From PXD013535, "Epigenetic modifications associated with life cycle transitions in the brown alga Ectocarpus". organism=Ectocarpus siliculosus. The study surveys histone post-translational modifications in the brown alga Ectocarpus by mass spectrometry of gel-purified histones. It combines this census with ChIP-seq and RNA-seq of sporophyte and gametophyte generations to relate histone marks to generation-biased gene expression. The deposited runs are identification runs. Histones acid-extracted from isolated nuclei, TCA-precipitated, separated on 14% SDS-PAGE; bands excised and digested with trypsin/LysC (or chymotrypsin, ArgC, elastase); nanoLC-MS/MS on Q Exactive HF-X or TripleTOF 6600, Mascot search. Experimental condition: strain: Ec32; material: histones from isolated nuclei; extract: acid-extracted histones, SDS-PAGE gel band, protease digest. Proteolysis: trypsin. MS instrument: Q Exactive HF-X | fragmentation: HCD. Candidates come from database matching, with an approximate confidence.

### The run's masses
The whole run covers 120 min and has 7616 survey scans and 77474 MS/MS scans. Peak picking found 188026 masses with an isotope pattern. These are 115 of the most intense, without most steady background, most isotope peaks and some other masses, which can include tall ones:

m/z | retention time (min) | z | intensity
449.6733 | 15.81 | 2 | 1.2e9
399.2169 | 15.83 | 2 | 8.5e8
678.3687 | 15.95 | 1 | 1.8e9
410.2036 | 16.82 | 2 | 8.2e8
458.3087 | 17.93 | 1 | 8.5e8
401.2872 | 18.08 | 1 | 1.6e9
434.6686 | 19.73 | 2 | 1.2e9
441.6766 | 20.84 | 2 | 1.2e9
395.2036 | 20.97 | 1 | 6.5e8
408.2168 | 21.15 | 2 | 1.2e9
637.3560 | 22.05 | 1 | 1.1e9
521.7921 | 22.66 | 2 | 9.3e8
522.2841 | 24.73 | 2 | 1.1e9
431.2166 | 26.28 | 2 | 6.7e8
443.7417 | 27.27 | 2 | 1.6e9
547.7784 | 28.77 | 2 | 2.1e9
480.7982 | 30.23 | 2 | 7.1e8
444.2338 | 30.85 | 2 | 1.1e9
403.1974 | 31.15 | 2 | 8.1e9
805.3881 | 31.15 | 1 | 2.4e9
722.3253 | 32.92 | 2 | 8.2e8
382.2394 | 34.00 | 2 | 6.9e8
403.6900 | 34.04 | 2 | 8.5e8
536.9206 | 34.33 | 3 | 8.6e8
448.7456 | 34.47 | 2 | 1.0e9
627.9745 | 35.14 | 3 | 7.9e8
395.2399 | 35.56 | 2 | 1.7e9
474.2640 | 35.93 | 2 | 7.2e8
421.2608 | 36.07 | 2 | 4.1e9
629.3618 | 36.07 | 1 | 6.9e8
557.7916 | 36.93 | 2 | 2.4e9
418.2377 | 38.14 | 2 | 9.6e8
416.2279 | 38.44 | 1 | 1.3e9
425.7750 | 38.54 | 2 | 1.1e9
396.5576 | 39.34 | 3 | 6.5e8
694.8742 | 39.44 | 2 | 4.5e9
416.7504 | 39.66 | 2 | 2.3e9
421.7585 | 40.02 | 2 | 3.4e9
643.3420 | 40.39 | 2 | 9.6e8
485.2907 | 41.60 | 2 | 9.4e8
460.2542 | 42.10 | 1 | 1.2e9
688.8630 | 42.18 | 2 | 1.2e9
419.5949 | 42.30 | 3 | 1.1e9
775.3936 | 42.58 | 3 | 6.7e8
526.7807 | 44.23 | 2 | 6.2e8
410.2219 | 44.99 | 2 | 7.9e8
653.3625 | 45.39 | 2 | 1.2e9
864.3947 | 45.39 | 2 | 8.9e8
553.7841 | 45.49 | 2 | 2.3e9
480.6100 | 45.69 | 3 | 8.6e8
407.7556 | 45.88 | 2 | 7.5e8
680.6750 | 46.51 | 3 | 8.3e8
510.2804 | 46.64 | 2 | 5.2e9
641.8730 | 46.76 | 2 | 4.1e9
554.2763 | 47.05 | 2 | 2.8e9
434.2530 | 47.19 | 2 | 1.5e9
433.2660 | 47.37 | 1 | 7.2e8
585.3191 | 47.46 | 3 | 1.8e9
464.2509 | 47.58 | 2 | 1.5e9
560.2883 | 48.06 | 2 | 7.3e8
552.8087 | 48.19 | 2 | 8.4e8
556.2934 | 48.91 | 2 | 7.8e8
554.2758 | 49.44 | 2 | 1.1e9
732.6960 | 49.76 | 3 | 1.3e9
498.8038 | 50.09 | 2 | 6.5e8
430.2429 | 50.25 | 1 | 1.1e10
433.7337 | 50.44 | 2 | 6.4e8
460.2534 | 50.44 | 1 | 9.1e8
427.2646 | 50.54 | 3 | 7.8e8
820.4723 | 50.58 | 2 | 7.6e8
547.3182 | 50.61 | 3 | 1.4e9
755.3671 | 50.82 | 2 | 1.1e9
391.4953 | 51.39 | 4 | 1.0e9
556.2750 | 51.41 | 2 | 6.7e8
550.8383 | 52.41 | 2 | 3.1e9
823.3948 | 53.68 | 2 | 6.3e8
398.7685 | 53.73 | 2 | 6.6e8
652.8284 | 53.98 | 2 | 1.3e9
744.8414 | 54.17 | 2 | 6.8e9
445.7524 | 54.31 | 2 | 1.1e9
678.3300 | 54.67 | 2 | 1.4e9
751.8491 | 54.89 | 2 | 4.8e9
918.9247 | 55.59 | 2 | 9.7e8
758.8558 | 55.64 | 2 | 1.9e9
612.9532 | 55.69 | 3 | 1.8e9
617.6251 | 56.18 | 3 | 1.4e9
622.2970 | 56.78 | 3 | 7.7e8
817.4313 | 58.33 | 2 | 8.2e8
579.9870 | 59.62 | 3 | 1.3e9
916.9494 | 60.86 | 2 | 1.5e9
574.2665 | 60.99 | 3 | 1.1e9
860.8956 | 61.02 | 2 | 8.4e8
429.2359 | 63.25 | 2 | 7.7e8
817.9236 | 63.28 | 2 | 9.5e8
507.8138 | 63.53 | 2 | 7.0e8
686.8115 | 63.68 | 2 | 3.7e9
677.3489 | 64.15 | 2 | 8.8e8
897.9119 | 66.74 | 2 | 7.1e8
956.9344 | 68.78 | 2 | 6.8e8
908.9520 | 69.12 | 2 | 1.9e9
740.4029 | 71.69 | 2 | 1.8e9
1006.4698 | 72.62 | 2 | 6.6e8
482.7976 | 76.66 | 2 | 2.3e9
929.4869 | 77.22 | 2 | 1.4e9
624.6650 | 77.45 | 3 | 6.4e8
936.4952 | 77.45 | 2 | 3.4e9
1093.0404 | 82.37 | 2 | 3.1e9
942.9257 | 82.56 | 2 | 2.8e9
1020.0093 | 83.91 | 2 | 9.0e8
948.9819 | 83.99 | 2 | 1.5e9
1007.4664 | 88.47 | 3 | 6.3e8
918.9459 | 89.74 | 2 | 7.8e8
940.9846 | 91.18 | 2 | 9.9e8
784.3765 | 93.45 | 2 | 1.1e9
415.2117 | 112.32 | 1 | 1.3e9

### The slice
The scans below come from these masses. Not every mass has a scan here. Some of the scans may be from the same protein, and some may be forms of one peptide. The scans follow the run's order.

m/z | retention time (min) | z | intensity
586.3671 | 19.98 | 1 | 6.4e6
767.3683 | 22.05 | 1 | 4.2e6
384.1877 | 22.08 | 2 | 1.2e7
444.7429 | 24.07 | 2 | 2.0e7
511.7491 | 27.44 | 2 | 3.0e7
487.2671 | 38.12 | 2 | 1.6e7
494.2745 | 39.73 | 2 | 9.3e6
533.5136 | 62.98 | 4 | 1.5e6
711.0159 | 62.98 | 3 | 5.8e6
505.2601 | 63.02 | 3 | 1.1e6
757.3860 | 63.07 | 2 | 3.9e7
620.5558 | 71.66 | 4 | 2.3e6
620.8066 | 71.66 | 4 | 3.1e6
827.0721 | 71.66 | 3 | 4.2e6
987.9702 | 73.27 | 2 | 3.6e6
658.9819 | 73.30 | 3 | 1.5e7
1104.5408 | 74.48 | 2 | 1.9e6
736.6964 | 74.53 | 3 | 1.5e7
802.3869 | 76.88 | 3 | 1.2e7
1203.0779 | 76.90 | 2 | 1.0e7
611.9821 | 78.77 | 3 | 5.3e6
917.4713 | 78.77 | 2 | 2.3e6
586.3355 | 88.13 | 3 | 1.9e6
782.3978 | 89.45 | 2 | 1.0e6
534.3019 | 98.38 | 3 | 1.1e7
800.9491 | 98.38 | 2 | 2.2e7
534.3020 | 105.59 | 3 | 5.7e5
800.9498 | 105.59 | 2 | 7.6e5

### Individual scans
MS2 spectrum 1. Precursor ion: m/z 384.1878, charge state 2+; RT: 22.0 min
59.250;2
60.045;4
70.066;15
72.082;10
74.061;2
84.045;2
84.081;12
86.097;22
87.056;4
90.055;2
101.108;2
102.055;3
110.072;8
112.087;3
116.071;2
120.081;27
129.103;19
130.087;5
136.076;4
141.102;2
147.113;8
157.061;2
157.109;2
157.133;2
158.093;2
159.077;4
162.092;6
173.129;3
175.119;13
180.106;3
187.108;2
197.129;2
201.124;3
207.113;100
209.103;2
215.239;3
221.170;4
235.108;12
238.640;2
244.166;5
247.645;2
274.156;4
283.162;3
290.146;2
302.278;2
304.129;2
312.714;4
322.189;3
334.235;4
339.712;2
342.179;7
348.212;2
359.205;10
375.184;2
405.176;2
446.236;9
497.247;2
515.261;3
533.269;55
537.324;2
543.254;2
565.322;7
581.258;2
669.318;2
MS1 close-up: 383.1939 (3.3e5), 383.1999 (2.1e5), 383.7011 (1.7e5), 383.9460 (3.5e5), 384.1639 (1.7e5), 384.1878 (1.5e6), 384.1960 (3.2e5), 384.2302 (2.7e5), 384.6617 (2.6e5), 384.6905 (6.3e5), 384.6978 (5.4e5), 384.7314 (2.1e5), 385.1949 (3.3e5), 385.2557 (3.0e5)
Annotation: 207.11 = a2+, 533.27 = y5+, 120.08 = Imm-F, 70.07 = Imm-P, 175.12 = y1+, 235.11 = b2+, 359.21 = y3+, 446.24 = y4+, 342.18 = y3-NH3+, 60.05 = a1+, 515.26 = y5-H2O+, 112.09 = Imm-R-NH3, 158.09 = y1-NH3+, 304.13 = b3-H2O+, 157.11 = y1-H2O+, 375.18 = precursor-H2O++
Rank 1: SFSSPSR 90%

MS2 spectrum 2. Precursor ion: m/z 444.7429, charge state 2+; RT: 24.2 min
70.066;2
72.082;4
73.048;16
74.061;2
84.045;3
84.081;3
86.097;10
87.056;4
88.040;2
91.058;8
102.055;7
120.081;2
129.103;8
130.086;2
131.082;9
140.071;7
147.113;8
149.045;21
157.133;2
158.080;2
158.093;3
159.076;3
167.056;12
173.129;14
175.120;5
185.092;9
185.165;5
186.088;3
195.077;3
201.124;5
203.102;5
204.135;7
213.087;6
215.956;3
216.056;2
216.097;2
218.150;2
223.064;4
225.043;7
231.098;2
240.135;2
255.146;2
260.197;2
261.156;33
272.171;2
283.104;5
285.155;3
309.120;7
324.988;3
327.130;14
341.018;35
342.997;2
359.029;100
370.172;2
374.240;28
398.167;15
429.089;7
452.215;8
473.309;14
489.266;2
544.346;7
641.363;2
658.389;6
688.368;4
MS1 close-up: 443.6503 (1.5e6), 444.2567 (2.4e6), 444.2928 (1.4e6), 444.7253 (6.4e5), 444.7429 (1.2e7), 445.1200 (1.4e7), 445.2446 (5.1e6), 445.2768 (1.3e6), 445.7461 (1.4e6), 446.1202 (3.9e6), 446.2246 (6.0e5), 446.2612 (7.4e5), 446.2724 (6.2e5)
Annotation: 261.16 = y3+, 374.24 = y4+, 398.17 = b4-H2O+, 327.13 = b3-H2O+, 473.31 = y5+, 86.10 = Imm-L/I, 129.10 = y1-H2O+, 147.11 = y1+, 102.06 = a1+, 544.35 = y6+, 204.14 = y2+, 658.39 = y7+, 213.09 = b2-H2O+, 203.10 = a2+, 87.06 = Imm-N, 72.08 = Imm-V, 84.08 = Imm-K-NH3, 84.05 = Imm-E-H2O, 285.16 = int. NAV, 74.06 = Imm-T, 130.09 = y1-NH3+, 231.10 = b2+, 641.36 = y7-NH3+
Rank 1: ETNAVIGGK 99%

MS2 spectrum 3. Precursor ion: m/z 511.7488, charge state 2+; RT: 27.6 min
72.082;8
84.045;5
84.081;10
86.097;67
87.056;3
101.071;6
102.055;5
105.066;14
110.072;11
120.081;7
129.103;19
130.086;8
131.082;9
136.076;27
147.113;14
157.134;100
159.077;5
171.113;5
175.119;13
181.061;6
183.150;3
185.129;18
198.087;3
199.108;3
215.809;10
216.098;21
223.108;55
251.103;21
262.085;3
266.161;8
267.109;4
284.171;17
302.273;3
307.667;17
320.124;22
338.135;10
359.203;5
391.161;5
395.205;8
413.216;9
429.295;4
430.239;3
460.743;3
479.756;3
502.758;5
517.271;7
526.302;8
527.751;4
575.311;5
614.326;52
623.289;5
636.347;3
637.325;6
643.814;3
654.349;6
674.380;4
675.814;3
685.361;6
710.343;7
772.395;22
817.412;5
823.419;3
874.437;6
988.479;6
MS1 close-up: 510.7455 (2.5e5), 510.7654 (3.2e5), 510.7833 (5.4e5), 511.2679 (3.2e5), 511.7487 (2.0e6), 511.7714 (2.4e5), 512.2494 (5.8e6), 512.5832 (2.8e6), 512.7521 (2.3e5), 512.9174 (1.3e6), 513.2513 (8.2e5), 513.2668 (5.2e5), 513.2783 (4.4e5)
Annotation: 223.11 = a2+, 614.33 = y6+, 136.08 = Imm-Y, 320.12 = b3-H2O+, 772.40 = y8+, 251.10 = b2+, 307.67 = y6++, 175.12 = y1+, 338.14 = b3+, 413.22 = y4-NH3+, 517.27 = y5+, 685.36 = y7+, 359.20 = y3+, 391.16 = b4-H2O+, 430.24 = y4+
Rank 1: SYSAPSAPSR 99%

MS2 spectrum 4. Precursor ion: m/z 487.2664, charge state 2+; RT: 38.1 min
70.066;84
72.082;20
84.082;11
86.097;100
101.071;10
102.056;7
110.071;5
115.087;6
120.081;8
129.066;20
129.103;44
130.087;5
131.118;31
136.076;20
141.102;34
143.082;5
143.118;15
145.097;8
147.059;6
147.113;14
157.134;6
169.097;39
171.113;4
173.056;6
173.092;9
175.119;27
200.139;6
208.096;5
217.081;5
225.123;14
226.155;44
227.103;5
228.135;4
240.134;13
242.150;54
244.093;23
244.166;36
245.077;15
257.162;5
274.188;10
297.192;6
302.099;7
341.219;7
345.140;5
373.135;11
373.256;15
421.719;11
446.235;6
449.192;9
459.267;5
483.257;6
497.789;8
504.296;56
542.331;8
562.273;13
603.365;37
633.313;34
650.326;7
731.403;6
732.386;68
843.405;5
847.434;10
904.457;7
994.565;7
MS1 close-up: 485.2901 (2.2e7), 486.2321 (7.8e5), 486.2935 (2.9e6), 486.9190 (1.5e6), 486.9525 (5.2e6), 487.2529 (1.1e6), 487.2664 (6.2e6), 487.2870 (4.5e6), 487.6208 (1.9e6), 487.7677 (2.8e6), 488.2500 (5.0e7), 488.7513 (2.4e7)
Annotation: 86.10 = Imm-L/I, 732.39 = y6+, 242.15 = b2+, 633.31 = y5+, 175.12 = y1+, 72.08 = Imm-V, 225.12 = b2-NH3+, 562.27 = y4+, 101.07 = Imm-Q, 449.19 = y3+, 341.22 = b3+
Rank 1: LQVAINC[Carbamidomethyl]R 99%
Probably mixed in: AGDEVMVVR, 2+, precursor 488.25. Ions: 129.07 = b2+, 244.09 = b3+, 274.19 = y2+, 373.14 = b4+, 373.26 = y3+, 504.30 = y4+, 603.37 = y5+, 847.43 = y7+, 904.46 = y8+

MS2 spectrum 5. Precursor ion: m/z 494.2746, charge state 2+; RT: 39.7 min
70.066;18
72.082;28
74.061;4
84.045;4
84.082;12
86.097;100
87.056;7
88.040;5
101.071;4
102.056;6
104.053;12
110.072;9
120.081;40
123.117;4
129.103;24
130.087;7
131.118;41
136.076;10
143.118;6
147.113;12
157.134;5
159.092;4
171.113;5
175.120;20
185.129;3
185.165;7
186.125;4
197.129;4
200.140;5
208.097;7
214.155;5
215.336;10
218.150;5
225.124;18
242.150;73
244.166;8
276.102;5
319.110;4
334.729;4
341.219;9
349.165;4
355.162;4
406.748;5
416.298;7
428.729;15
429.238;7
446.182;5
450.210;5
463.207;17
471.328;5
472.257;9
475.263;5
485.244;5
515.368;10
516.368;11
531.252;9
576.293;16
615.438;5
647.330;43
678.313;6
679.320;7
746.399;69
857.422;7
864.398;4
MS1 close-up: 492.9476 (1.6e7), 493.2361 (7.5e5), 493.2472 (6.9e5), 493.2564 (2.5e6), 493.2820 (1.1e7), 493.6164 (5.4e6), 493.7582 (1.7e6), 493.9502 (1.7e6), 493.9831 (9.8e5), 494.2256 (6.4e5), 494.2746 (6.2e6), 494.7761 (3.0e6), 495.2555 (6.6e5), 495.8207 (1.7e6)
Relative to scan 4, this peptide measures about 14.02 Da heavier. The peaks in common include scan 4's b2+, b3+ and y1+. Moved by the same mass: that scan's y3+ to 463.21, y4+ to 576.29, y5+ to 647.33, y6+ to 746.40.
Annotation: 86.10 = Imm-L/I, 242.15 = b2+, 746.40 = y6+, 647.33 = y5+, 72.08 = Imm-V, 175.12 = y1+, 225.12 = b2-NH3+, 463.21 = y3+, 576.29 = y4+, 341.22 = b3+, 87.06 = Imm-N, 143.12 = int. VA-CO, 446.18 = y3-NH3+, 171.11 = int. VA, 214.16 = a2+, 157.13 = int. AI-CO, 349.17 = y2+, 101.07 = Imm-Q, 84.05 = Imm-Q-NH3, 185.13 = int. AI
Rank 1: LQVAINC[Propionamide]R 90%

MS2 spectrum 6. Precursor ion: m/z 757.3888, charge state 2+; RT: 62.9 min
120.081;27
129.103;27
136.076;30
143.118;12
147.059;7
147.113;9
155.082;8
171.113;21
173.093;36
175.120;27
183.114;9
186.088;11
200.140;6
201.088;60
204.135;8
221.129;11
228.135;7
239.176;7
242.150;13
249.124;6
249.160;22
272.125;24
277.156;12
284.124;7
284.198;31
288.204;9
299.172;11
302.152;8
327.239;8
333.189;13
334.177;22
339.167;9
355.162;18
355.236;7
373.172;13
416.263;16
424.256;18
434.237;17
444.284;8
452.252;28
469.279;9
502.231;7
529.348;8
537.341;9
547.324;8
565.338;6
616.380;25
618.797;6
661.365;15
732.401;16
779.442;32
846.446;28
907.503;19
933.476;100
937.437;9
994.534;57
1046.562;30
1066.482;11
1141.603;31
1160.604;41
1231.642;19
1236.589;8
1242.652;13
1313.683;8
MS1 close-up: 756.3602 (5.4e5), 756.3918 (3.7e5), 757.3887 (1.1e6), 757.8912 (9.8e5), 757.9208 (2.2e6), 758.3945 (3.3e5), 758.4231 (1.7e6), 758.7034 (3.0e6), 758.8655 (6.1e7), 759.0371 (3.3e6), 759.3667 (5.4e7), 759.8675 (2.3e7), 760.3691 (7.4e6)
Annotation: 201.09 = b2+, 994.53 = y8+, 173.09 = a2+, 779.44 = y6+, 1141.60 = y9+, 136.08 = Imm-Y, 120.08 = Imm-F, 175.12 = y1+, 616.38 = y5+, 272.13 = b3+, 907.50 = y7+, 355.16 = b4-H2O+, 416.26 = y3+, 1242.65 = y10+, 373.17 = b4+, 288.20 = y2+, 1313.68 = y11+, 529.35 = y4+, 355.24 = int. IQL, 502.23 = b5-H2O+
Rank 1: AEATFSQYSIQLR 99%

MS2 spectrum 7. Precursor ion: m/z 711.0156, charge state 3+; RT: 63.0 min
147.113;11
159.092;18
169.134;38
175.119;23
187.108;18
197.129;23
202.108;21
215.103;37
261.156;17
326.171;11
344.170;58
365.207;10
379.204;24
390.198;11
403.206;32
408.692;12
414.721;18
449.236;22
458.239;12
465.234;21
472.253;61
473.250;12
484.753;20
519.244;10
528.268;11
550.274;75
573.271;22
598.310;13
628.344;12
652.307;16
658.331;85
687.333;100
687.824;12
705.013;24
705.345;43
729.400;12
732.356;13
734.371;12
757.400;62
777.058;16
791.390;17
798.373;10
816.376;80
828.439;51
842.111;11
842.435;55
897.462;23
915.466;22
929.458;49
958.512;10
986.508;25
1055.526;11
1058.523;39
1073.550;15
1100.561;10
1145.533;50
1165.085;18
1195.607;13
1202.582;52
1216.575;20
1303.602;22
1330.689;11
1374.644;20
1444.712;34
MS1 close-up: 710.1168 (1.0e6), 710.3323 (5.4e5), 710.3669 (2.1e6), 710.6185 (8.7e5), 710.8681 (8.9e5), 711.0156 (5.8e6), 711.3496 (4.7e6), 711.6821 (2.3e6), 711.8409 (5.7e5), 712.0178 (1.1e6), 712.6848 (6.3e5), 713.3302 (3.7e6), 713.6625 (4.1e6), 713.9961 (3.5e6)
Annotation: 687.33 = y5+, 658.33 = b5+, 816.38 = y6+, 550.27 = y4+, 757.40 = b6+, 472.25 = b4+, 344.17 = y5++, 1202.58 = b11+, 828.44 = b7+, 1145.53 = y9+, 929.46 = y7+, 705.35 = precursor-NH3+++, 1444.71 = b13+, 403.21 = y3+, 986.51 = b9+, 379.20 = b6++, 705.01 = precursor-H2O+++, 897.46 = b8-H2O+, 175.12 = y1+, 449.24 = b8-H2O++, 573.27 = y9++, 915.47 = b8+, 1303.60 = y11+, 465.23 = y7++, 202.11 = y3++, 484.75 = b9-H2O++, 1374.64 = y12+, 1216.58 = y10+, 159.09 = Imm-W, 414.72 = b7++, 791.39 = b14++, 652.31 = y11++, 458.24 = b8++, 687.82 = y12++, 408.69 = y6++, 1055.53 = b10-H2O+, 528.27 = b10-H2O++, 958.51 = a9+, 798.37 = y6-H2O+
Rank 1: RSLDWVASASELEHFNNR 99%
Probably mixed in: VDVPVEFTGDRTQVVHGGVLNVEEGGK, 4+, precursor 710.12. Ions: 147.11 = y1+, 215.10 = b2+, 261.16 = y3+, 390.20 = y4+, 519.24 = y5+, 732.36 = y7+, 1195.61 = y12+

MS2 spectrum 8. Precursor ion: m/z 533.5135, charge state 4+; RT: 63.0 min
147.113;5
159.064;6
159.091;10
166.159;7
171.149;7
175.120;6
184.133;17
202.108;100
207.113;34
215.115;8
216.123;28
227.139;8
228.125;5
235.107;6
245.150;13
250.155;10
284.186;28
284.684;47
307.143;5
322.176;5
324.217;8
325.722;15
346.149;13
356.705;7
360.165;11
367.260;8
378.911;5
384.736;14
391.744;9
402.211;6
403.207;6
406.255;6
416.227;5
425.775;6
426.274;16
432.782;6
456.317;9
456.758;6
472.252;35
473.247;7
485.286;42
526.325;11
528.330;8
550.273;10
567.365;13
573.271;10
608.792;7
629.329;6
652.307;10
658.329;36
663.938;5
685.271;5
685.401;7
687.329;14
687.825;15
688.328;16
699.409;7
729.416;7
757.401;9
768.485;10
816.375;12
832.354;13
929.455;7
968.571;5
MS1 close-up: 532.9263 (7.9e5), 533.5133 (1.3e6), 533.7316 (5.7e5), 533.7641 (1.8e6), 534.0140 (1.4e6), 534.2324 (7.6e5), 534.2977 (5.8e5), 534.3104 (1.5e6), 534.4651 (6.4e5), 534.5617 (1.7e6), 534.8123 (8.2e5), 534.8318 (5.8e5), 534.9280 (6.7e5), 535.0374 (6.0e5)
Same neutral mass as scan 7, in a different charge state and at about the same time. Recurring here: that scan's y3++, y4+, y5+, y6+, y7+, y9++, y11++ and y12++.
Annotation: 202.11 = y3++, 658.33 = b5+, 472.25 = b4+, 688.33 = y12++ 13C, 687.83 = y12++, 687.33 = y5+, 816.38 = y6+, 159.09 = Imm-W, 573.27 = y9++, 550.27 = y4+, 652.31 = y11++, 757.40 = b6+, 608.79 = y10++, 929.46 = y7+, 175.12 = y1+, 403.21 = y3+
Rank 1: RSLDWVASASELEHFNNR 99%

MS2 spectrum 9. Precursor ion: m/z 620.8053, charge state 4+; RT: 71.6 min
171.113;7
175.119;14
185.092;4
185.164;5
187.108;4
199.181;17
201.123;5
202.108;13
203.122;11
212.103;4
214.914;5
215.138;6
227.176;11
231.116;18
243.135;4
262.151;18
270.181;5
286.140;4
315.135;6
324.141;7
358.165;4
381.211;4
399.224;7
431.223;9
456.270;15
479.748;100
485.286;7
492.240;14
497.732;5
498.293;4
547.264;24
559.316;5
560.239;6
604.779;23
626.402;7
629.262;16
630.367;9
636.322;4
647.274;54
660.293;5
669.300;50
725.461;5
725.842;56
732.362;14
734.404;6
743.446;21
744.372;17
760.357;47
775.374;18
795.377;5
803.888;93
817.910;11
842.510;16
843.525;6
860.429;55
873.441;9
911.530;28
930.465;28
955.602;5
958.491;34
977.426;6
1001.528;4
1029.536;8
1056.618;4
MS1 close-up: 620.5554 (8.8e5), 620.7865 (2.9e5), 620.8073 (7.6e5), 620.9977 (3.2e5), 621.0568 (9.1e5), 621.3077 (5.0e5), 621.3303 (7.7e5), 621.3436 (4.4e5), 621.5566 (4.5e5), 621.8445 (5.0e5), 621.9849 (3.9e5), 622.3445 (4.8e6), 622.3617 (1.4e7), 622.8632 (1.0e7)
Annotation: 803.89 = y15++, 725.84 = y13++, 860.43 = y16++, 647.27 = b6+, 669.30 = y12++, 760.36 = b7+, 930.47 = b9+, 547.26 = y10++, 604.78 = y11++, 775.37 = y14++, 262.15 = y2+, 199.18 = int. IL-CO, 629.26 = b6-H2O+, 175.12 = y1+, 732.36 = a7+, 492.24 = y4+, 227.18 = int. IL, 873.44 = b8+, 1029.54 = b10+, 399.22 = int. GVLE, 324.14 = b6++, 171.11 = int. LG, 315.14 = b6-H2O++, 560.24 = b5+, 215.14 = int. LE-CO, 977.43 = y9-NH3+, 497.73 = y9++, 795.38 = y15-NH3++, 201.12 = int. SI, 270.18 = int. LGV, 660.29 = y12-H2O++, 187.11 = int. VS, 243.14 = int. LE
Rank 1: DRSSNSILGVLEDVSSRGDTESR with an M+1 precursor 99%

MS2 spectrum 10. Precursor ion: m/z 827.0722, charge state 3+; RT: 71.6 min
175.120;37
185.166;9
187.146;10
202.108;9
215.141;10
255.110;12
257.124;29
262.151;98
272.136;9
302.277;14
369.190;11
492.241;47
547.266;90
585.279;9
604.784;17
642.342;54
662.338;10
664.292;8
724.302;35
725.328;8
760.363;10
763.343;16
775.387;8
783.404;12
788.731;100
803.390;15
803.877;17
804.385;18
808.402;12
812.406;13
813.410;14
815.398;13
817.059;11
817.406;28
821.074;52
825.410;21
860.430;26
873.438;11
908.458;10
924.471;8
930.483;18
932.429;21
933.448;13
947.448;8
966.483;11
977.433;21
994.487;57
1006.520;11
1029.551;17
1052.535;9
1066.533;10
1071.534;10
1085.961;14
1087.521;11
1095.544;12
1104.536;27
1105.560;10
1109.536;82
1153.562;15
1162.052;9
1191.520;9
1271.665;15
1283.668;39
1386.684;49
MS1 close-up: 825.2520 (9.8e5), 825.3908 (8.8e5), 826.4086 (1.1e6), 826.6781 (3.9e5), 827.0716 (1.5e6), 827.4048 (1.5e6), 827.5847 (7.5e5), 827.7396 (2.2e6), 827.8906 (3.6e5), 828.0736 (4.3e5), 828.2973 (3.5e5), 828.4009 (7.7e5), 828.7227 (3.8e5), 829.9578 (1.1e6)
Annotation: 788.73 = y22+++, 262.15 = y2+, 547.27 = y10++, 1109.54 = b21++, 994.49 = b19++, 821.07 = precursor-H2O+++, 1386.68 = b13+, 492.24 = y4+, 175.12 = y1+, 1104.54 = y21++, 860.43 = y16++, 977.43 = y9-NH3+, 804.39 = y15++ 13C, 604.78 = y11++, 803.88 = y15++, 1029.55 = b10+, 1271.67 = b12+, 255.11 = b2-NH3+, 1095.54 = y21-H2O++, 873.44 = b8+, 760.36 = b7+, 908.46 = b17++, 272.14 = b2+, 1191.52 = y11-NH3+, 664.29 = y6+, 775.39 = y14++
Rank 1: DRSSNSILGVLEDVSSRGDTESR 99%

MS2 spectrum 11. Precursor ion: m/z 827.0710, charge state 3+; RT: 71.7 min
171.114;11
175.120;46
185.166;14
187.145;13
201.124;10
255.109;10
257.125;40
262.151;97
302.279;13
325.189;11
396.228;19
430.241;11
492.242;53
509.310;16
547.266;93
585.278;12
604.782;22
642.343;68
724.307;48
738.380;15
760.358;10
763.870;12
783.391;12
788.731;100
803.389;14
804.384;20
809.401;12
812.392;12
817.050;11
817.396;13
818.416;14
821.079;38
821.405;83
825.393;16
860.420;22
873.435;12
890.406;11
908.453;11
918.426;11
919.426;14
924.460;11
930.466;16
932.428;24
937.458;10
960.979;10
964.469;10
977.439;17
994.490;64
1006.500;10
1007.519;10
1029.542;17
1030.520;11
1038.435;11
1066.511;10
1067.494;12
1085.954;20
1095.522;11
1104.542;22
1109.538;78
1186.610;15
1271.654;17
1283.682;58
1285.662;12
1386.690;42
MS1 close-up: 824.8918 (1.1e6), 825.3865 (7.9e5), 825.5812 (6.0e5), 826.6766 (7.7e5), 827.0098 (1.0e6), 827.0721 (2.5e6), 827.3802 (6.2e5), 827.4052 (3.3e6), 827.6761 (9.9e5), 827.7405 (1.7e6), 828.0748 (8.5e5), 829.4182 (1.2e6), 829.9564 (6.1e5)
The same precursor as scan 10 and at about the same time. The peaks in common include that scan's y1+, y2+, y4+, y10++, y11++, y16++, y21++ and y22+++.
Annotation: 788.73 = y22+++, 262.15 = y2+, 547.27 = y10++, 821.41 = precursor-NH3+++, 1109.54 = b21++, 994.49 = b19++, 492.24 = y4+, 175.12 = y1+, 1386.69 = b13+, 821.08 = precursor-H2O+++, 1104.54 = y21++, 604.78 = y11++, 860.42 = y16++, 1029.54 = b10+, 977.44 = y9-NH3+, 1271.65 = b12+, 930.47 = b9+, 873.44 = b8+, 1095.52 = y21-H2O++, 171.11 = int. LG, 430.24 = int. VSSR, 890.41 = y8-NH3+, 908.45 = b17++, 201.12 = int. SI, 760.36 = b7+, 255.11 = b2-NH3+
Rank 1: DRSSNSILGVLEDVSSRGDTESR 99%

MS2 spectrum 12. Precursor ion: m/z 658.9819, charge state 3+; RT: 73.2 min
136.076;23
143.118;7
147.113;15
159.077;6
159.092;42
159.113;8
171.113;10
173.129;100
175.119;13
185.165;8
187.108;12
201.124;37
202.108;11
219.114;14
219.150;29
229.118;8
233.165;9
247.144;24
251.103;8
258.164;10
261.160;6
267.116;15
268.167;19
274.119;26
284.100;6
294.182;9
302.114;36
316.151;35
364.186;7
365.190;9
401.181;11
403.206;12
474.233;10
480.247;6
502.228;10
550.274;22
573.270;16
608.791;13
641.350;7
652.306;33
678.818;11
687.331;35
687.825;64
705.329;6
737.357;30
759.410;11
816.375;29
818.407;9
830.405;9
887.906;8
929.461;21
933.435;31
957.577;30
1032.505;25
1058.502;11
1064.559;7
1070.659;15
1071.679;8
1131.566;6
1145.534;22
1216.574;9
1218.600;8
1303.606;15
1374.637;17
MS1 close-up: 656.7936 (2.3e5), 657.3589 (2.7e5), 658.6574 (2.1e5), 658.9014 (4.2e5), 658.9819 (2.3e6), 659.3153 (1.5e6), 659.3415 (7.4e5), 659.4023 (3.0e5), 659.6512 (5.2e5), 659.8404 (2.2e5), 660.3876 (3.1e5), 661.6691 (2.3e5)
Against scan 8, this peptide measures about 156.10 Da lighter. The peaks in common include that scan's y4+, y5+, y6+, y7+, y9++, y10++, y11++ and y12++. Moved by the same mass: that scan's b4+ to 316.15 (b3+ here), b5+ to 502.23 (b4+ here).
Annotation: 173.13 = a2+, 687.83 = y12++, 159.09 = Imm-W, 201.12 = b2+, 302.11 = int. DW, 687.33 = y5+, 316.15 = b3+, 652.31 = y11++, 737.36 = y13++, 816.38 = y6+, 274.12 = int. DW-CO, 550.27 = y4+, 1145.53 = y9+, 929.46 = y7+, 1374.64 = y12+, 573.27 = y9++, 1303.61 = y11+, 175.12 = y1+, 608.79 = y10++, 403.21 = y3+, 678.82 = y12-H2O++, 1058.50 = y8+, 202.11 = y3++, 401.18 = int. DWV, 502.23 = b4+, 171.11 = int. VA, 474.23 = a4+, 1216.57 = y10+, 830.41 = b8+, 887.91 = y15++, 229.12 = int. LD, 143.12 = int. VA-CO, 159.08 = int. AS
Rank 1: SLDWVASASELEHFNNR 99%

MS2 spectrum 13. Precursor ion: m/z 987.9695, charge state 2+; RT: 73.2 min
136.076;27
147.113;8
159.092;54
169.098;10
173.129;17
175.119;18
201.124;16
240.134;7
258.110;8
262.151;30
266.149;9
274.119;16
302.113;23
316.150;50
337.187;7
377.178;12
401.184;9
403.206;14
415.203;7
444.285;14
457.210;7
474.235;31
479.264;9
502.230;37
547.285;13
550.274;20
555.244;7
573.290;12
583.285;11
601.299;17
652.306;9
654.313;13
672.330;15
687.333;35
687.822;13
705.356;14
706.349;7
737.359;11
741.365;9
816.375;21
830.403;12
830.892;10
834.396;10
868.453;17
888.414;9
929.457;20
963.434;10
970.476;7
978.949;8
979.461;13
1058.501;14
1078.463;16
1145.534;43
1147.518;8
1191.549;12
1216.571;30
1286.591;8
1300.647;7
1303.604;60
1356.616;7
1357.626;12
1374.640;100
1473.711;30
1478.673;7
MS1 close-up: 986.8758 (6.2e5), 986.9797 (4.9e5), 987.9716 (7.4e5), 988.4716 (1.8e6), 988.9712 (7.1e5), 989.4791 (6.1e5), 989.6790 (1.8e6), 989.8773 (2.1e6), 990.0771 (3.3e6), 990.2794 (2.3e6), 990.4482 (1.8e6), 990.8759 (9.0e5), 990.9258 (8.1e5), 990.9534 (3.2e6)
The same neutral mass as scan 12, in a different charge state and at about the same time. Recurring here: that scan's y8+, y9+, y10+, y11+, y11++, y12+, y12++ and y13++.
Annotation: 1374.64 = y12+, 1303.60 = y11+, 159.09 = Imm-W, 316.15 = b3+, 1145.53 = y9+, 502.23 = b4+, 687.33 = y5+, 474.24 = a4+, 1473.71 = y13+, 1216.57 = y10+, 302.11 = int. DW, 816.38 = y6+, 929.46 = y7+, 550.27 = y4+, 175.12 = y1+, 173.13 = a2+, 601.30 = b5+, 201.12 = b2+, 274.12 = int. DW-CO, 672.33 = b6+, 403.21 = y3+, 1058.50 = y8+, 687.82 = y12++, 979.46 = precursor-NH3++, 1357.63 = y12-NH3+, 830.40 = b8+, 737.36 = y13++, 583.29 = b5-H2O+, 652.31 = y11++, 401.18 = int. DWV, 741.37 = b7-H2O+
Rank 1: SLDWVASASELEHFNNR 99%

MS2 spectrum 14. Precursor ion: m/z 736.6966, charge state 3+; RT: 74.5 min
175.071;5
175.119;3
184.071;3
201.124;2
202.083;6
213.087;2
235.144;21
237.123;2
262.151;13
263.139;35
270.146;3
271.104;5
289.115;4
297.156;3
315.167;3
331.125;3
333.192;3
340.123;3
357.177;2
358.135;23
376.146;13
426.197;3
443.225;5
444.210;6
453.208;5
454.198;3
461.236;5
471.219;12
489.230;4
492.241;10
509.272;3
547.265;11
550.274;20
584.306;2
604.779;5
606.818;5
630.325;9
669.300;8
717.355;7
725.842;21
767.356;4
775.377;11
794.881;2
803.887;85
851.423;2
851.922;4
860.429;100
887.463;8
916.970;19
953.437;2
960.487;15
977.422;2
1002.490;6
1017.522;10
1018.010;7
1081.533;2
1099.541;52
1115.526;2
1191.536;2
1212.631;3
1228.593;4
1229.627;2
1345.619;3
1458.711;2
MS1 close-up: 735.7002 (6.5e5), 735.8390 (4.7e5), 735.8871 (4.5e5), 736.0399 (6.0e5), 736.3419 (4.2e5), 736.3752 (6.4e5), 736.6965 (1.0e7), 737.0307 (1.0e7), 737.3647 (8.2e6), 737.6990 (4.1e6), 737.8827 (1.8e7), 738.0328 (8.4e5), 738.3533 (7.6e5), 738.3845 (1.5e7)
Against scan 11, this peptide measures about 271.12 Da lighter. Recurring here: scan 11's y1+, y2+, y4+, y10++, y11++ and y16++. Moved by the same mass: that scan's b7+ to 489.23 (b5+ here).
Annotation: 860.43 = y16++, 803.89 = y15++, 358.14 = b4-H2O+, 725.84 = y13++, 916.97 = y17++, 960.49 = y18++, 262.15 = y2+, 376.15 = b4+, 471.22 = b5-H2O+, 775.38 = y14++, 547.27 = y10++, 492.24 = y4+, 669.30 = y12++, 202.08 = int. SN, 461.24 = a5+, 604.78 = y11++, 175.07 = b2+, 271.10 = b3-H2O+, 289.12 = b3+, 489.23 = b5+, 851.92 = y16-NH3++, 175.12 = y1+, 184.07 = int. SN-H2O, 297.16 = int. NSI-H2O, 315.17 = int. NSI, 794.88 = y15-H2O++, 201.12 = int. SI, 851.42 = y16-H2O++, 584.31 = b6-H2O+, 977.42 = y9-NH3+
Rank 1: SSNSILGVLEDVSSRGDTESR 99%

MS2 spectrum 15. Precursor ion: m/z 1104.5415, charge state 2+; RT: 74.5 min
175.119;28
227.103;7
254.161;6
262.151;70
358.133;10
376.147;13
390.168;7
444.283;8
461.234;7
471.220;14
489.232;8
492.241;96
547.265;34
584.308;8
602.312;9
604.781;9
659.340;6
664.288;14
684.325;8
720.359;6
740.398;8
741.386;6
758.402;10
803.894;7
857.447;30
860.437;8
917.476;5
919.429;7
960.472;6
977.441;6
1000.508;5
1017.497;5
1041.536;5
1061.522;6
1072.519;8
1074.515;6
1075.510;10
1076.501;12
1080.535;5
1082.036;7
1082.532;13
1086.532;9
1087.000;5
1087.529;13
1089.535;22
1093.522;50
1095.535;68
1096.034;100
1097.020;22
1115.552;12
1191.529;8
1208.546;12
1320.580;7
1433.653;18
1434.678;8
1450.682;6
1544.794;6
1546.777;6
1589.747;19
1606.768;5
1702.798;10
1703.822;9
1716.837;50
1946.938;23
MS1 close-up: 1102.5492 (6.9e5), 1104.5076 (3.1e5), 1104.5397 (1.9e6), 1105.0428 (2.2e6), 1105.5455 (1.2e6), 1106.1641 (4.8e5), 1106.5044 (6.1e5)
Same neutral mass as scan 14, at another charge and at about the same time. Recurring here: scan 14's y1+, y2+, y4+, y10++, y11++, y15++, y16++ and y18++.
Annotation: 1096.03 = precursor-NH3++, 492.24 = y4+, 262.15 = y2+, 1095.54 = precursor-H2O++, 1093.52 = y10+, 1716.84 = b17+, 547.27 = y10++, 175.12 = y1+, 1946.94 = b19+, 1589.75 = y15-NH3+, 1433.65 = y13-NH3+, 471.22 = b5-H2O+, 664.29 = y6+, 376.15 = b4+, 1208.55 = y11+, 1076.50 = y10-NH3+, 1115.55 = b11+, 358.13 = b4-H2O+, 1075.51 = y10-H2O+, 1702.80 = y16-NH3+, 758.40 = b8+, 604.78 = y11++, 602.31 = b6+, 860.44 = y16++, 1191.53 = y11-NH3+, 740.40 = b8-H2O+, 584.31 = b6-H2O+, 489.23 = b5+, 803.89 = y15++, 1320.58 = y12-NH3+, 461.23 = a5+, 741.39 = b8-NH3+, 977.44 = y9-NH3+, 1450.68 = y13+, 960.47 = y18++, 1544.79 = b15+, 659.34 = b7+, 1017.50 = b20++, 1606.77 = y15+
Rank 1: SSNSILGVLEDVSSRGDTESR 99%

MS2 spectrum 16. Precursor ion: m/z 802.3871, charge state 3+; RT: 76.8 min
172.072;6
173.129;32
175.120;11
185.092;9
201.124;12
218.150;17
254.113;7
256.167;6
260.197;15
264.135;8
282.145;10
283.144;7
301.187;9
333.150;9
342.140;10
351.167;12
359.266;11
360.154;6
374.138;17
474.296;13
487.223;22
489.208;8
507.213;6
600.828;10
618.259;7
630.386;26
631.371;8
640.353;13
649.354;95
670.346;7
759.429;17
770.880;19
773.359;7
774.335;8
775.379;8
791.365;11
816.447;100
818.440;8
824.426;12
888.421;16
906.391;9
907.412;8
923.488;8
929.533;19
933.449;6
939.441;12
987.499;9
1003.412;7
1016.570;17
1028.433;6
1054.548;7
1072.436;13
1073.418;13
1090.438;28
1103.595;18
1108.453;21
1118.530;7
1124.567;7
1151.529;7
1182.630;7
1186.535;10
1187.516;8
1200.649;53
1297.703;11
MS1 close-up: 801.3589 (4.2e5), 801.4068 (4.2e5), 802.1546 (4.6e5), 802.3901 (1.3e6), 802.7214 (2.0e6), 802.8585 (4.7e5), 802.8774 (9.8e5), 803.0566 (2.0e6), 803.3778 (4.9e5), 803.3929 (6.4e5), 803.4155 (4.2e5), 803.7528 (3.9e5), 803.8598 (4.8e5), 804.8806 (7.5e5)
Annotation: 816.45 = y8+, 649.35 = y13++, 1200.65 = y12+, 173.13 = int. SL-CO, 1090.44 = b12-H2O+, 630.39 = y6+, 1108.45 = b12+, 929.53 = y9+, 1103.60 = y11+, 1016.57 = y10+, 759.43 = y7+, 260.20 = y2+, 474.30 = y4+, 640.35 = y13-H2O++, 201.12 = int. SL, 791.37 = b9+, 359.27 = y3+, 1297.70 = y13+, 282.15 = int. SPP, 342.14 = b5-H2O+, 600.83 = y12++, 906.39 = b10+, 185.09 = int. SP, 489.21 = b6-H2O+, 264.14 = int. SPP-H2O, 774.34 = b9-NH3+, 773.36 = b9-H2O+, 1182.63 = y12-H2O+, 1003.41 = b11-H2O+, 360.15 = b5+, 172.07 = b3+
Rank 1: GGGTSFGNLDDSPPSSLGEGVDVLK 99%

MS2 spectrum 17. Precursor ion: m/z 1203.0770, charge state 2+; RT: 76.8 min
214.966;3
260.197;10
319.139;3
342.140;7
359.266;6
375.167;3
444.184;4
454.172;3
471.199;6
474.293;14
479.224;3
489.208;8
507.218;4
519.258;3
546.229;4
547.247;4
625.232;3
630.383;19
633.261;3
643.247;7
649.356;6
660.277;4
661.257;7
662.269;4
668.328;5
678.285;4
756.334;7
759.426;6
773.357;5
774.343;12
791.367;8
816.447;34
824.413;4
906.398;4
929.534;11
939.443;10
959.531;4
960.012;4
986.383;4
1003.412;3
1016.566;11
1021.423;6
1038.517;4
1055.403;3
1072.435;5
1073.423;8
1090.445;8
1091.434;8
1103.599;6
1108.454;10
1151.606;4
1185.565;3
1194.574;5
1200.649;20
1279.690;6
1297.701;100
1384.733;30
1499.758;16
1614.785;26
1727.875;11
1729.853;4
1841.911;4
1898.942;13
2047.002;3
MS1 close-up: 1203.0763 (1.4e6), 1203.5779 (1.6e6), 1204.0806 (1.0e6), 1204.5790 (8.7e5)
Same neutral mass as scan 16, at another charge and at about the same time. Shared peaks include that scan's y7+, y8+, y9+, y10+, y11+, y12+, y13+ and y13++.
Annotation: 1297.70 = y13+, 816.45 = y8+, 1384.73 = y14+, 1614.79 = y16+, 1200.65 = y12+, 630.38 = y6+, 1499.76 = y15+, 474.29 = y4+, 1898.94 = y19+, 774.34 = b9-NH3+, 1727.88 = y17+, 1016.57 = y10+, 929.53 = y9+, 260.20 = y2+, 1108.45 = b12+, 1090.45 = b12-H2O+, 1091.43 = b12-NH3+, 489.21 = b6-H2O+, 791.37 = b9+, 661.26 = b8-NH3+, 342.14 = b5-H2O+, 1103.60 = y11+, 359.27 = y3+, 649.36 = y13++, 1021.42 = b11+, 759.43 = y7+, 1279.69 = y13-H2O+, 1194.57 = precursor-NH3++, 773.36 = b9-H2O+, 546.23 = b7-H2O+, 906.40 = b10+, 660.28 = b8-H2O+, 507.22 = b6+, 1841.91 = y18+, 678.29 = b8+, 479.22 = a6+, 319.14 = int. FGN, 1003.41 = b11-H2O+
Rank 1: GGGTSFGNLDDSPPSSLGEGVDVLK 99%

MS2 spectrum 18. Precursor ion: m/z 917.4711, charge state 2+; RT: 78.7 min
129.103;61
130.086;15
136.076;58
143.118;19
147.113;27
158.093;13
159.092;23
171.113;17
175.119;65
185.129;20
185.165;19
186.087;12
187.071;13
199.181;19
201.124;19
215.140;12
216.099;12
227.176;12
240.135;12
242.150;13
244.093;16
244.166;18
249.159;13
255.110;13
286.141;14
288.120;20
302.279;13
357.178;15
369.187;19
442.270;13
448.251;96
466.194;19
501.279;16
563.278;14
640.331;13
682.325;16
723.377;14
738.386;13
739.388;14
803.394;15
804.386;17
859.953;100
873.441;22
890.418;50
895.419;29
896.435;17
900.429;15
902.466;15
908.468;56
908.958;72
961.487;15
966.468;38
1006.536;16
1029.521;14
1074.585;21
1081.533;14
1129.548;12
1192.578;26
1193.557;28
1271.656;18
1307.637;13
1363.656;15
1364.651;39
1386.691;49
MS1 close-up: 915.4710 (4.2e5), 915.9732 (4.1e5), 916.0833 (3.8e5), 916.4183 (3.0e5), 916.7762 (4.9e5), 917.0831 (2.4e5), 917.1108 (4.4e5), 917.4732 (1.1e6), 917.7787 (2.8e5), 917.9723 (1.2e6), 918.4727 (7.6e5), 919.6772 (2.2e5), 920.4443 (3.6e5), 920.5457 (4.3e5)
Relative to scan 11, the neutral mass is about 645.26 Da lighter. Shared peaks include that scan's b8+, b10+, b12+, b13+ and y1+.
Annotation: 859.95 = y16++, 448.25 = y4+, 908.96 = precursor-NH3++, 175.12 = y1+, 908.47 = precursor-H2O++, 1386.69 = b13+, 873.44 = b8+, 1074.59 = y10+, 1271.66 = b12+, 961.49 = y9+, 1029.52 = b10+, 563.28 = y5+, 158.09 = y1-NH3+, 255.11 = b2-NH3+, 738.39 = y14++
Rank 1: DRSSNSILGVLEDVSSR 99%

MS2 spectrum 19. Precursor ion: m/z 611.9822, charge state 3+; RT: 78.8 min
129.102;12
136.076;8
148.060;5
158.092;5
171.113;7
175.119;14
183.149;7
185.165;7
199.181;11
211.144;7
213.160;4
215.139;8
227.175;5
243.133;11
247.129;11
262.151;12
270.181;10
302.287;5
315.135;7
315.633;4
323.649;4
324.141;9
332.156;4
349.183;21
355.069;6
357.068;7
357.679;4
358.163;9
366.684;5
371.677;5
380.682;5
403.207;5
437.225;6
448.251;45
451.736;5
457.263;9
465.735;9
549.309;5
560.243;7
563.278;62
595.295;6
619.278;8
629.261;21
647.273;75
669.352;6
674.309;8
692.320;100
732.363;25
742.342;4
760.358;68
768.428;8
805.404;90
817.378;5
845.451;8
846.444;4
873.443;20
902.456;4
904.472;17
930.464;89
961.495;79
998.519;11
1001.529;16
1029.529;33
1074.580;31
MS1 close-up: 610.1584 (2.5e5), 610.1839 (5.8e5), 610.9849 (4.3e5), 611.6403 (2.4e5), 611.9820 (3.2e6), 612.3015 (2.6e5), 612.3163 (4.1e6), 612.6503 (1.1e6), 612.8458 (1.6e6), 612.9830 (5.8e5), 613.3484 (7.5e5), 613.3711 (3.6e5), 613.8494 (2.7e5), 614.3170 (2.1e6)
Same neutral mass as scan 18, in a different charge state and at about the same time. The peaks in common include that scan's b8+, b10+, y1+, y4+, y5+, y9+ and y10+.
Annotation: 692.32 = y6+, 805.40 = y7+, 930.46 = b9+, 961.50 = y9+, 647.27 = b6+, 760.36 = b7+, 563.28 = y5+, 448.25 = y4+, 1029.53 = b10+, 1074.58 = y10+, 732.36 = a7+, 629.26 = b6-H2O+, 349.18 = y3+, 873.44 = b8+, 904.47 = y8+, 175.12 = y1+, 262.15 = y2+, 199.18 = int. IL-CO, 243.13 = int. LE, 270.18 = int. LGV, 465.74 = b9++, 358.16 = int. LED, 324.14 = b6++, 674.31 = y6-H2O+, 845.45 = a8+, 215.14 = int. LE-CO, 619.28 = a6+, 560.24 = b5+, 315.14 = b6-H2O++, 171.11 = int. LG, 185.17 = int. VL-CO, 437.23 = b8++, 403.21 = y7++, 227.18 = int. IL, 380.68 = b7++, 371.68 = b7-H2O++, 158.09 = y1-NH3+, 742.34 = b7-H2O+, 332.16 = y3-NH3+, 213.16 = int. VL
Rank 1: DRSSNSILGVLEDVSSR 99%

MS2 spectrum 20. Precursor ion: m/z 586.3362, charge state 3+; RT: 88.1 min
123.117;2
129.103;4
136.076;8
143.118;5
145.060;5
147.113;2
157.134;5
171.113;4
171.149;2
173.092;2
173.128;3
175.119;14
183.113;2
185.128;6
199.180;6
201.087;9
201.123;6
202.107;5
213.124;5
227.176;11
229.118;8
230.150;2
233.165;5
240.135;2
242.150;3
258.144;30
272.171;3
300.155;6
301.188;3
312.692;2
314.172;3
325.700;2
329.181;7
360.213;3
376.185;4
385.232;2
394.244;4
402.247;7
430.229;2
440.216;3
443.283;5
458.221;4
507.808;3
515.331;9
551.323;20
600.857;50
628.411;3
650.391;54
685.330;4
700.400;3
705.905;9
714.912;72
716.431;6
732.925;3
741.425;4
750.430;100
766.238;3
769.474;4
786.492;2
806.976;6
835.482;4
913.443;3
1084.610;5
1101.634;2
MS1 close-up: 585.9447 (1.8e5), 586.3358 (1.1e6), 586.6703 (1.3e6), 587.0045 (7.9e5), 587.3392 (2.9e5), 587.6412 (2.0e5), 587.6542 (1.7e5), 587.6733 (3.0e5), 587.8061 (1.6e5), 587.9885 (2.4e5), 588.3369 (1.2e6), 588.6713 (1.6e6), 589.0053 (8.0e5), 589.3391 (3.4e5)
Annotation: 750.43 = y14++, 714.91 = y13++, 650.39 = y12++, 600.86 = y11++, 258.14 = b3+, 551.32 = y10++, 175.12 = y1+, 201.09 = int. AE, 705.91 = y13-H2O++, 229.12 = int. EV, 329.18 = b4+, 300.16 = int. AEV, 185.13 = int. LA, 201.12 = int. SL, 806.98 = y15++, 145.06 = b2+, 443.28 = y8++, 157.13 = int. LA-CO, 1084.61 = y10-NH3+, 143.12 = int. GL-CO, 171.11 = int. GL, 769.47 = y7-NH3+, 835.48 = y16++, 458.22 = b5+, 741.43 = y14-H2O++, 507.81 = y9++, 173.13 = int. SL-CO, 440.22 = b5-H2O+, 242.15 = int. GLA, 314.17 = int. LAE, 301.19 = a4+, 230.15 = a3+, 183.11 = int. SL-H2O, 173.09 = int. AE-CO, 240.14 = b3-H2O+, 1101.63 = y10+, 430.23 = a5+, 385.23 = y3-NH3+, 786.49 = y7+
Rank 1: SGLAEVVSEVSLALARR 99%

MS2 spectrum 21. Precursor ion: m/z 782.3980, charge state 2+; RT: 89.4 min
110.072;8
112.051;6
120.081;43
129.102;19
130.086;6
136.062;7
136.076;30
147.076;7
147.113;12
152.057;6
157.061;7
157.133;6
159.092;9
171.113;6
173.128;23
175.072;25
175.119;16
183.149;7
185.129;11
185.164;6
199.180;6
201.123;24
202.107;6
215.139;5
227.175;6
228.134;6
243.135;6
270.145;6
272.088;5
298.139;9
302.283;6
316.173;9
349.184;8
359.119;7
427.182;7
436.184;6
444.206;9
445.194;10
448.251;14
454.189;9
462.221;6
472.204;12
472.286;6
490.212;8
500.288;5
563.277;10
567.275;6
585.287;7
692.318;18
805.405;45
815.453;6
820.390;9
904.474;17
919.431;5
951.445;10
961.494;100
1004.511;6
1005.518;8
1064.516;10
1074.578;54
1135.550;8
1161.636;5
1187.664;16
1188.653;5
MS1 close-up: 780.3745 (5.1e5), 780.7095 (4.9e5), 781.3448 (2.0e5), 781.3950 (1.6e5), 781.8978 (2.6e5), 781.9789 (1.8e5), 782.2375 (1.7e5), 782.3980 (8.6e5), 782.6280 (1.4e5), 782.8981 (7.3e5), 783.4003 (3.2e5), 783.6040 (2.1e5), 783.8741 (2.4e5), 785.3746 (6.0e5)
Against scan 19, the neutral mass is about 270.14 Da lighter. Shared peaks include that scan's y3+, y4+, y5+, y6+, y7+, y8+, y9+ and y10+. Shifted by that mass: scan 19's b7+ to 490.21 (b5+ here).
Annotation: 961.49 = y9+, 1074.58 = y10+, 805.41 = y7+, 175.07 = b2+, 201.12 = int. SI, 173.13 = int. SI-CO, 692.32 = y6+, 904.47 = y8+, 1187.66 = y11+, 175.12 = y1+, 448.25 = y4+, 472.20 = b5-H2O+, 563.28 = y5+, 490.21 = b5+, 349.18 = y3+, 359.12 = b4-H2O+, 157.06 = b2-H2O+, 585.29 = b6-H2O+, 147.08 = a2+, 227.18 = int. IL, 243.14 = int. LE, 171.11 = int. LG, 199.18 = int. IL-CO, 462.22 = a5+, 272.09 = b3-H2O+, 215.14 = int. LE-CO
Rank 1: SSN[Deamidated]SILGVLEDVSSR 99%

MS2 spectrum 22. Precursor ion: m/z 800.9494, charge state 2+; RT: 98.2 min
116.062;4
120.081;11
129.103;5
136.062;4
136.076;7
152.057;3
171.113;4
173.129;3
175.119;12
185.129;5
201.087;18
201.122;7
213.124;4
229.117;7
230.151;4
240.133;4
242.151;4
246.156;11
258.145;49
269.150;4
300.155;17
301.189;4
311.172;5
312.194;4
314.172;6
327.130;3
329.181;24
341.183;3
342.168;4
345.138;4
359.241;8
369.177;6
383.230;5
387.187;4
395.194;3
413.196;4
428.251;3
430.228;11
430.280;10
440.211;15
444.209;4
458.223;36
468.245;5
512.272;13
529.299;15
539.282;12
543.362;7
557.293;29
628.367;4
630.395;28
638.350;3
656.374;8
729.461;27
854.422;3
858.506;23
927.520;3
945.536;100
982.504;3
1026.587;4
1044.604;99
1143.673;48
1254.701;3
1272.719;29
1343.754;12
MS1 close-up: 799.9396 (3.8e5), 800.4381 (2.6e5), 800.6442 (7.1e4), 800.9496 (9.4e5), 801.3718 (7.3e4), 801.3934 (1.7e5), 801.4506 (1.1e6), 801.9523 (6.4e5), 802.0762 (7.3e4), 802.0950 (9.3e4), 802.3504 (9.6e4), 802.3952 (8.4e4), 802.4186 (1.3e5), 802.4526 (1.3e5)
Compared with scan 20, the neutral mass is about 156.10 Da lighter. The peaks in common include that scan's b3+, b4+, b5+ and y1+. Moved by the same mass: scan 20's y7+ to 630.40 (y6+ here), y10+ to 945.54 (y9+ here).
Annotation: 945.54 = y9+, 1044.60 = y10+, 258.15 = b3+, 1143.67 = y11+, 458.22 = b5+, 1272.72 = y12+, 557.29 = b6+, 630.40 = y6+, 729.46 = y7+, 329.18 = b4+, 858.51 = y8+, 201.09 = int. AE, 300.16 = int. AEV, 529.30 = a6+, 440.21 = b5-H2O+, 539.28 = b6-H2O+, 175.12 = y1+, 1343.75 = y13+, 430.23 = a5+, 246.16 = y2+, 430.28 = y4+, 359.24 = y3+, 201.12 = int. SL, 229.12 = int. EV, 543.36 = y5+, 314.17 = int. LAE, 185.13 = int. LA, 311.17 = b4-H2O+, 301.19 = a4+, 171.11 = int. GL, 240.13 = b3-H2O+, 230.15 = a3+, 242.15 = int. GLA, 1026.59 = y10-H2O+, 173.13 = int. SL-CO, 854.42 = b9-H2O+, 927.52 = y9-H2O+, 638.35 = b7-H2O+, 1254.70 = y12-H2O+
Rank 1: SGLAEVVSEVSLALAR 99%

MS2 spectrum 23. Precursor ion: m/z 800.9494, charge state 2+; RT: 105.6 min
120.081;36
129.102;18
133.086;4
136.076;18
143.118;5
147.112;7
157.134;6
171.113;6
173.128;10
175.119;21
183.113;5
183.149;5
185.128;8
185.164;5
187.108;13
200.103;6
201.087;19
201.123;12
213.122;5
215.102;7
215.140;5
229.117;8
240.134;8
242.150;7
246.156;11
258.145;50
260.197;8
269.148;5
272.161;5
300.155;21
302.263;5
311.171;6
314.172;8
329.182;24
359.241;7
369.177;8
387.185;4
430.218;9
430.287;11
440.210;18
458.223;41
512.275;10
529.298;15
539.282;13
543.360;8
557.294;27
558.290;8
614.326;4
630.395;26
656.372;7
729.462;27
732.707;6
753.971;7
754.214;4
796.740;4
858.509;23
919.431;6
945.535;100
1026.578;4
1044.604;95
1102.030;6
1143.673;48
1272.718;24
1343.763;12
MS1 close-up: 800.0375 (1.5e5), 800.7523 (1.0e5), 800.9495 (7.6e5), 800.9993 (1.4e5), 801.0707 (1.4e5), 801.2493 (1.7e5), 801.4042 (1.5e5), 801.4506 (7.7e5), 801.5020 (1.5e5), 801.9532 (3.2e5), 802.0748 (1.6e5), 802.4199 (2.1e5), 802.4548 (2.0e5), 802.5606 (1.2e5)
Same precursor as scan 22, but 7 min later. Recurring here: that scan's y6+, y7+, y8+, y9+, y10+, y11+, y12+ and y13+.
Annotation: 945.54 = y9+, 1044.60 = y10+, 258.15 = b3+, 1143.67 = y11+, 458.22 = b5+, 729.46 = y7+, 557.29 = b6+, 630.40 = y6+, 329.18 = b4+, 1272.72 = y12+, 858.51 = y8+, 300.16 = int. AEV, 175.12 = y1+, 201.09 = int. AE, 440.21 = b5-H2O+, 529.30 = a6+, 187.11 = int. VS, 539.28 = b6-H2O+, 201.12 = int. SL, 1343.76 = y13+, 246.16 = y2+, 173.13 = int. SL-CO, 185.13 = int. LA, 240.13 = b3-H2O+, 314.17 = int. LAE, 543.36 = y5+, 229.12 = int. EV, 242.15 = int. GLA, 359.24 = y3+, 171.11 = int. GL, 311.17 = b4-H2O+, 157.13 = int. LA-CO, 183.11 = int. SL-H2O, 272.16 = int. SLA, 143.12 = int. GL-CO
Rank 1: SGLAEVVSEVSLALAR 99%

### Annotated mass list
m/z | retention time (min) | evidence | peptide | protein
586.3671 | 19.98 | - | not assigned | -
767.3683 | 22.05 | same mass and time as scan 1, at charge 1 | SFSSPSR | Uncharacterized protein (D8LDM2)
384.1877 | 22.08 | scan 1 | SFSSPSR | Uncharacterized protein (D8LDM2)
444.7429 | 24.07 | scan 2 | ETNAVIGGK | Uncharacterized protein (D8LDM2)
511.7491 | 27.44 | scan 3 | SYSAPSAPSR | Uncharacterized protein (D8LDM2)
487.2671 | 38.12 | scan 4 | LQVAINC[Carbamidomethyl]R | Uncharacterized protein (D8LDM2)
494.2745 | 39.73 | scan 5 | LQVAINC[Propionamide]R | Uncharacterized protein (D8LDM2)
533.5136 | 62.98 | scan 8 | RSLDWVASASELEHFNNR | Uncharacterized protein (D8LDM2)
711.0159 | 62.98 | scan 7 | RSLDWVASASELEHFNNR | Uncharacterized protein (D8LDM2)
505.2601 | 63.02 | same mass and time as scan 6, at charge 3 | AEATFSQYSIQLR | Uncharacterized protein (D8LDM2)
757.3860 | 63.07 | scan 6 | AEATFSQYSIQLR | Uncharacterized protein (D8LDM2)
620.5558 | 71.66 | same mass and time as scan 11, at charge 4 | DRSSNSILGVLEDVSSRGDTESR | Uncharacterized protein (D8LDM2)
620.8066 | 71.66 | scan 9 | DRSSNSILGVLEDVSSRGDTESR with an M+1 precursor | Uncharacterized protein (D8LDM2)
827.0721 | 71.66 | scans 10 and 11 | DRSSNSILGVLEDVSSRGDTESR | Uncharacterized protein (D8LDM2)
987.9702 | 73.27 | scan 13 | SLDWVASASELEHFNNR | Uncharacterized protein (D8LDM2)
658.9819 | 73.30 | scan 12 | SLDWVASASELEHFNNR | Uncharacterized protein (D8LDM2)
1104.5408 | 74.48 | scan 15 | SSNSILGVLEDVSSRGDTESR | Uncharacterized protein (D8LDM2)
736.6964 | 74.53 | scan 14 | SSNSILGVLEDVSSRGDTESR | Uncharacterized protein (D8LDM2)
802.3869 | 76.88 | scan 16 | GGGTSFGNLDDSPPSSLGEGVDVLK | Uncharacterized protein (D8LDM2)
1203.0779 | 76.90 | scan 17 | GGGTSFGNLDDSPPSSLGEGVDVLK | Uncharacterized protein (D8LDM2)
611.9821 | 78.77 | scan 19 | DRSSNSILGVLEDVSSR | Uncharacterized protein (D8LDM2)
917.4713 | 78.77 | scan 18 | DRSSNSILGVLEDVSSR | Uncharacterized protein (D8LDM2)
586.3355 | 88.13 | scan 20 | SGLAEVVSEVSLALARR | Uncharacterized protein (D8LDM2)
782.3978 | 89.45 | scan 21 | SSN[Deamidated]SILGVLEDVSSR | Uncharacterized protein (D8LDM2)
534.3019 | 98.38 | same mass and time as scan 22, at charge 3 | SGLAEVVSEVSLALAR | Uncharacterized protein (D8LDM2)
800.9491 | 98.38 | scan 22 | SGLAEVVSEVSLALAR | Uncharacterized protein (D8LDM2)
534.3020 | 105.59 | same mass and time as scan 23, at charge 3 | SGLAEVVSEVSLALAR | Uncharacterized protein (D8LDM2)
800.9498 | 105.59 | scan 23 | SGLAEVVSEVSLALAR | Uncharacterized protein (D8LDM2)

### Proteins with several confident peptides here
- Scans 1, 2, 3, 4, 5, 6, 7, 8, 9, 10, 11, 12, 13, 14, 15, 16, 17, 18, 19, 20, 21, 22 and 23: 14 peptides of Uncharacterized protein (Esi_0012_0182, D8LDM2). These scans cover residues 103-119, 192-281, 286-298 and 304-312 of its 410 residues.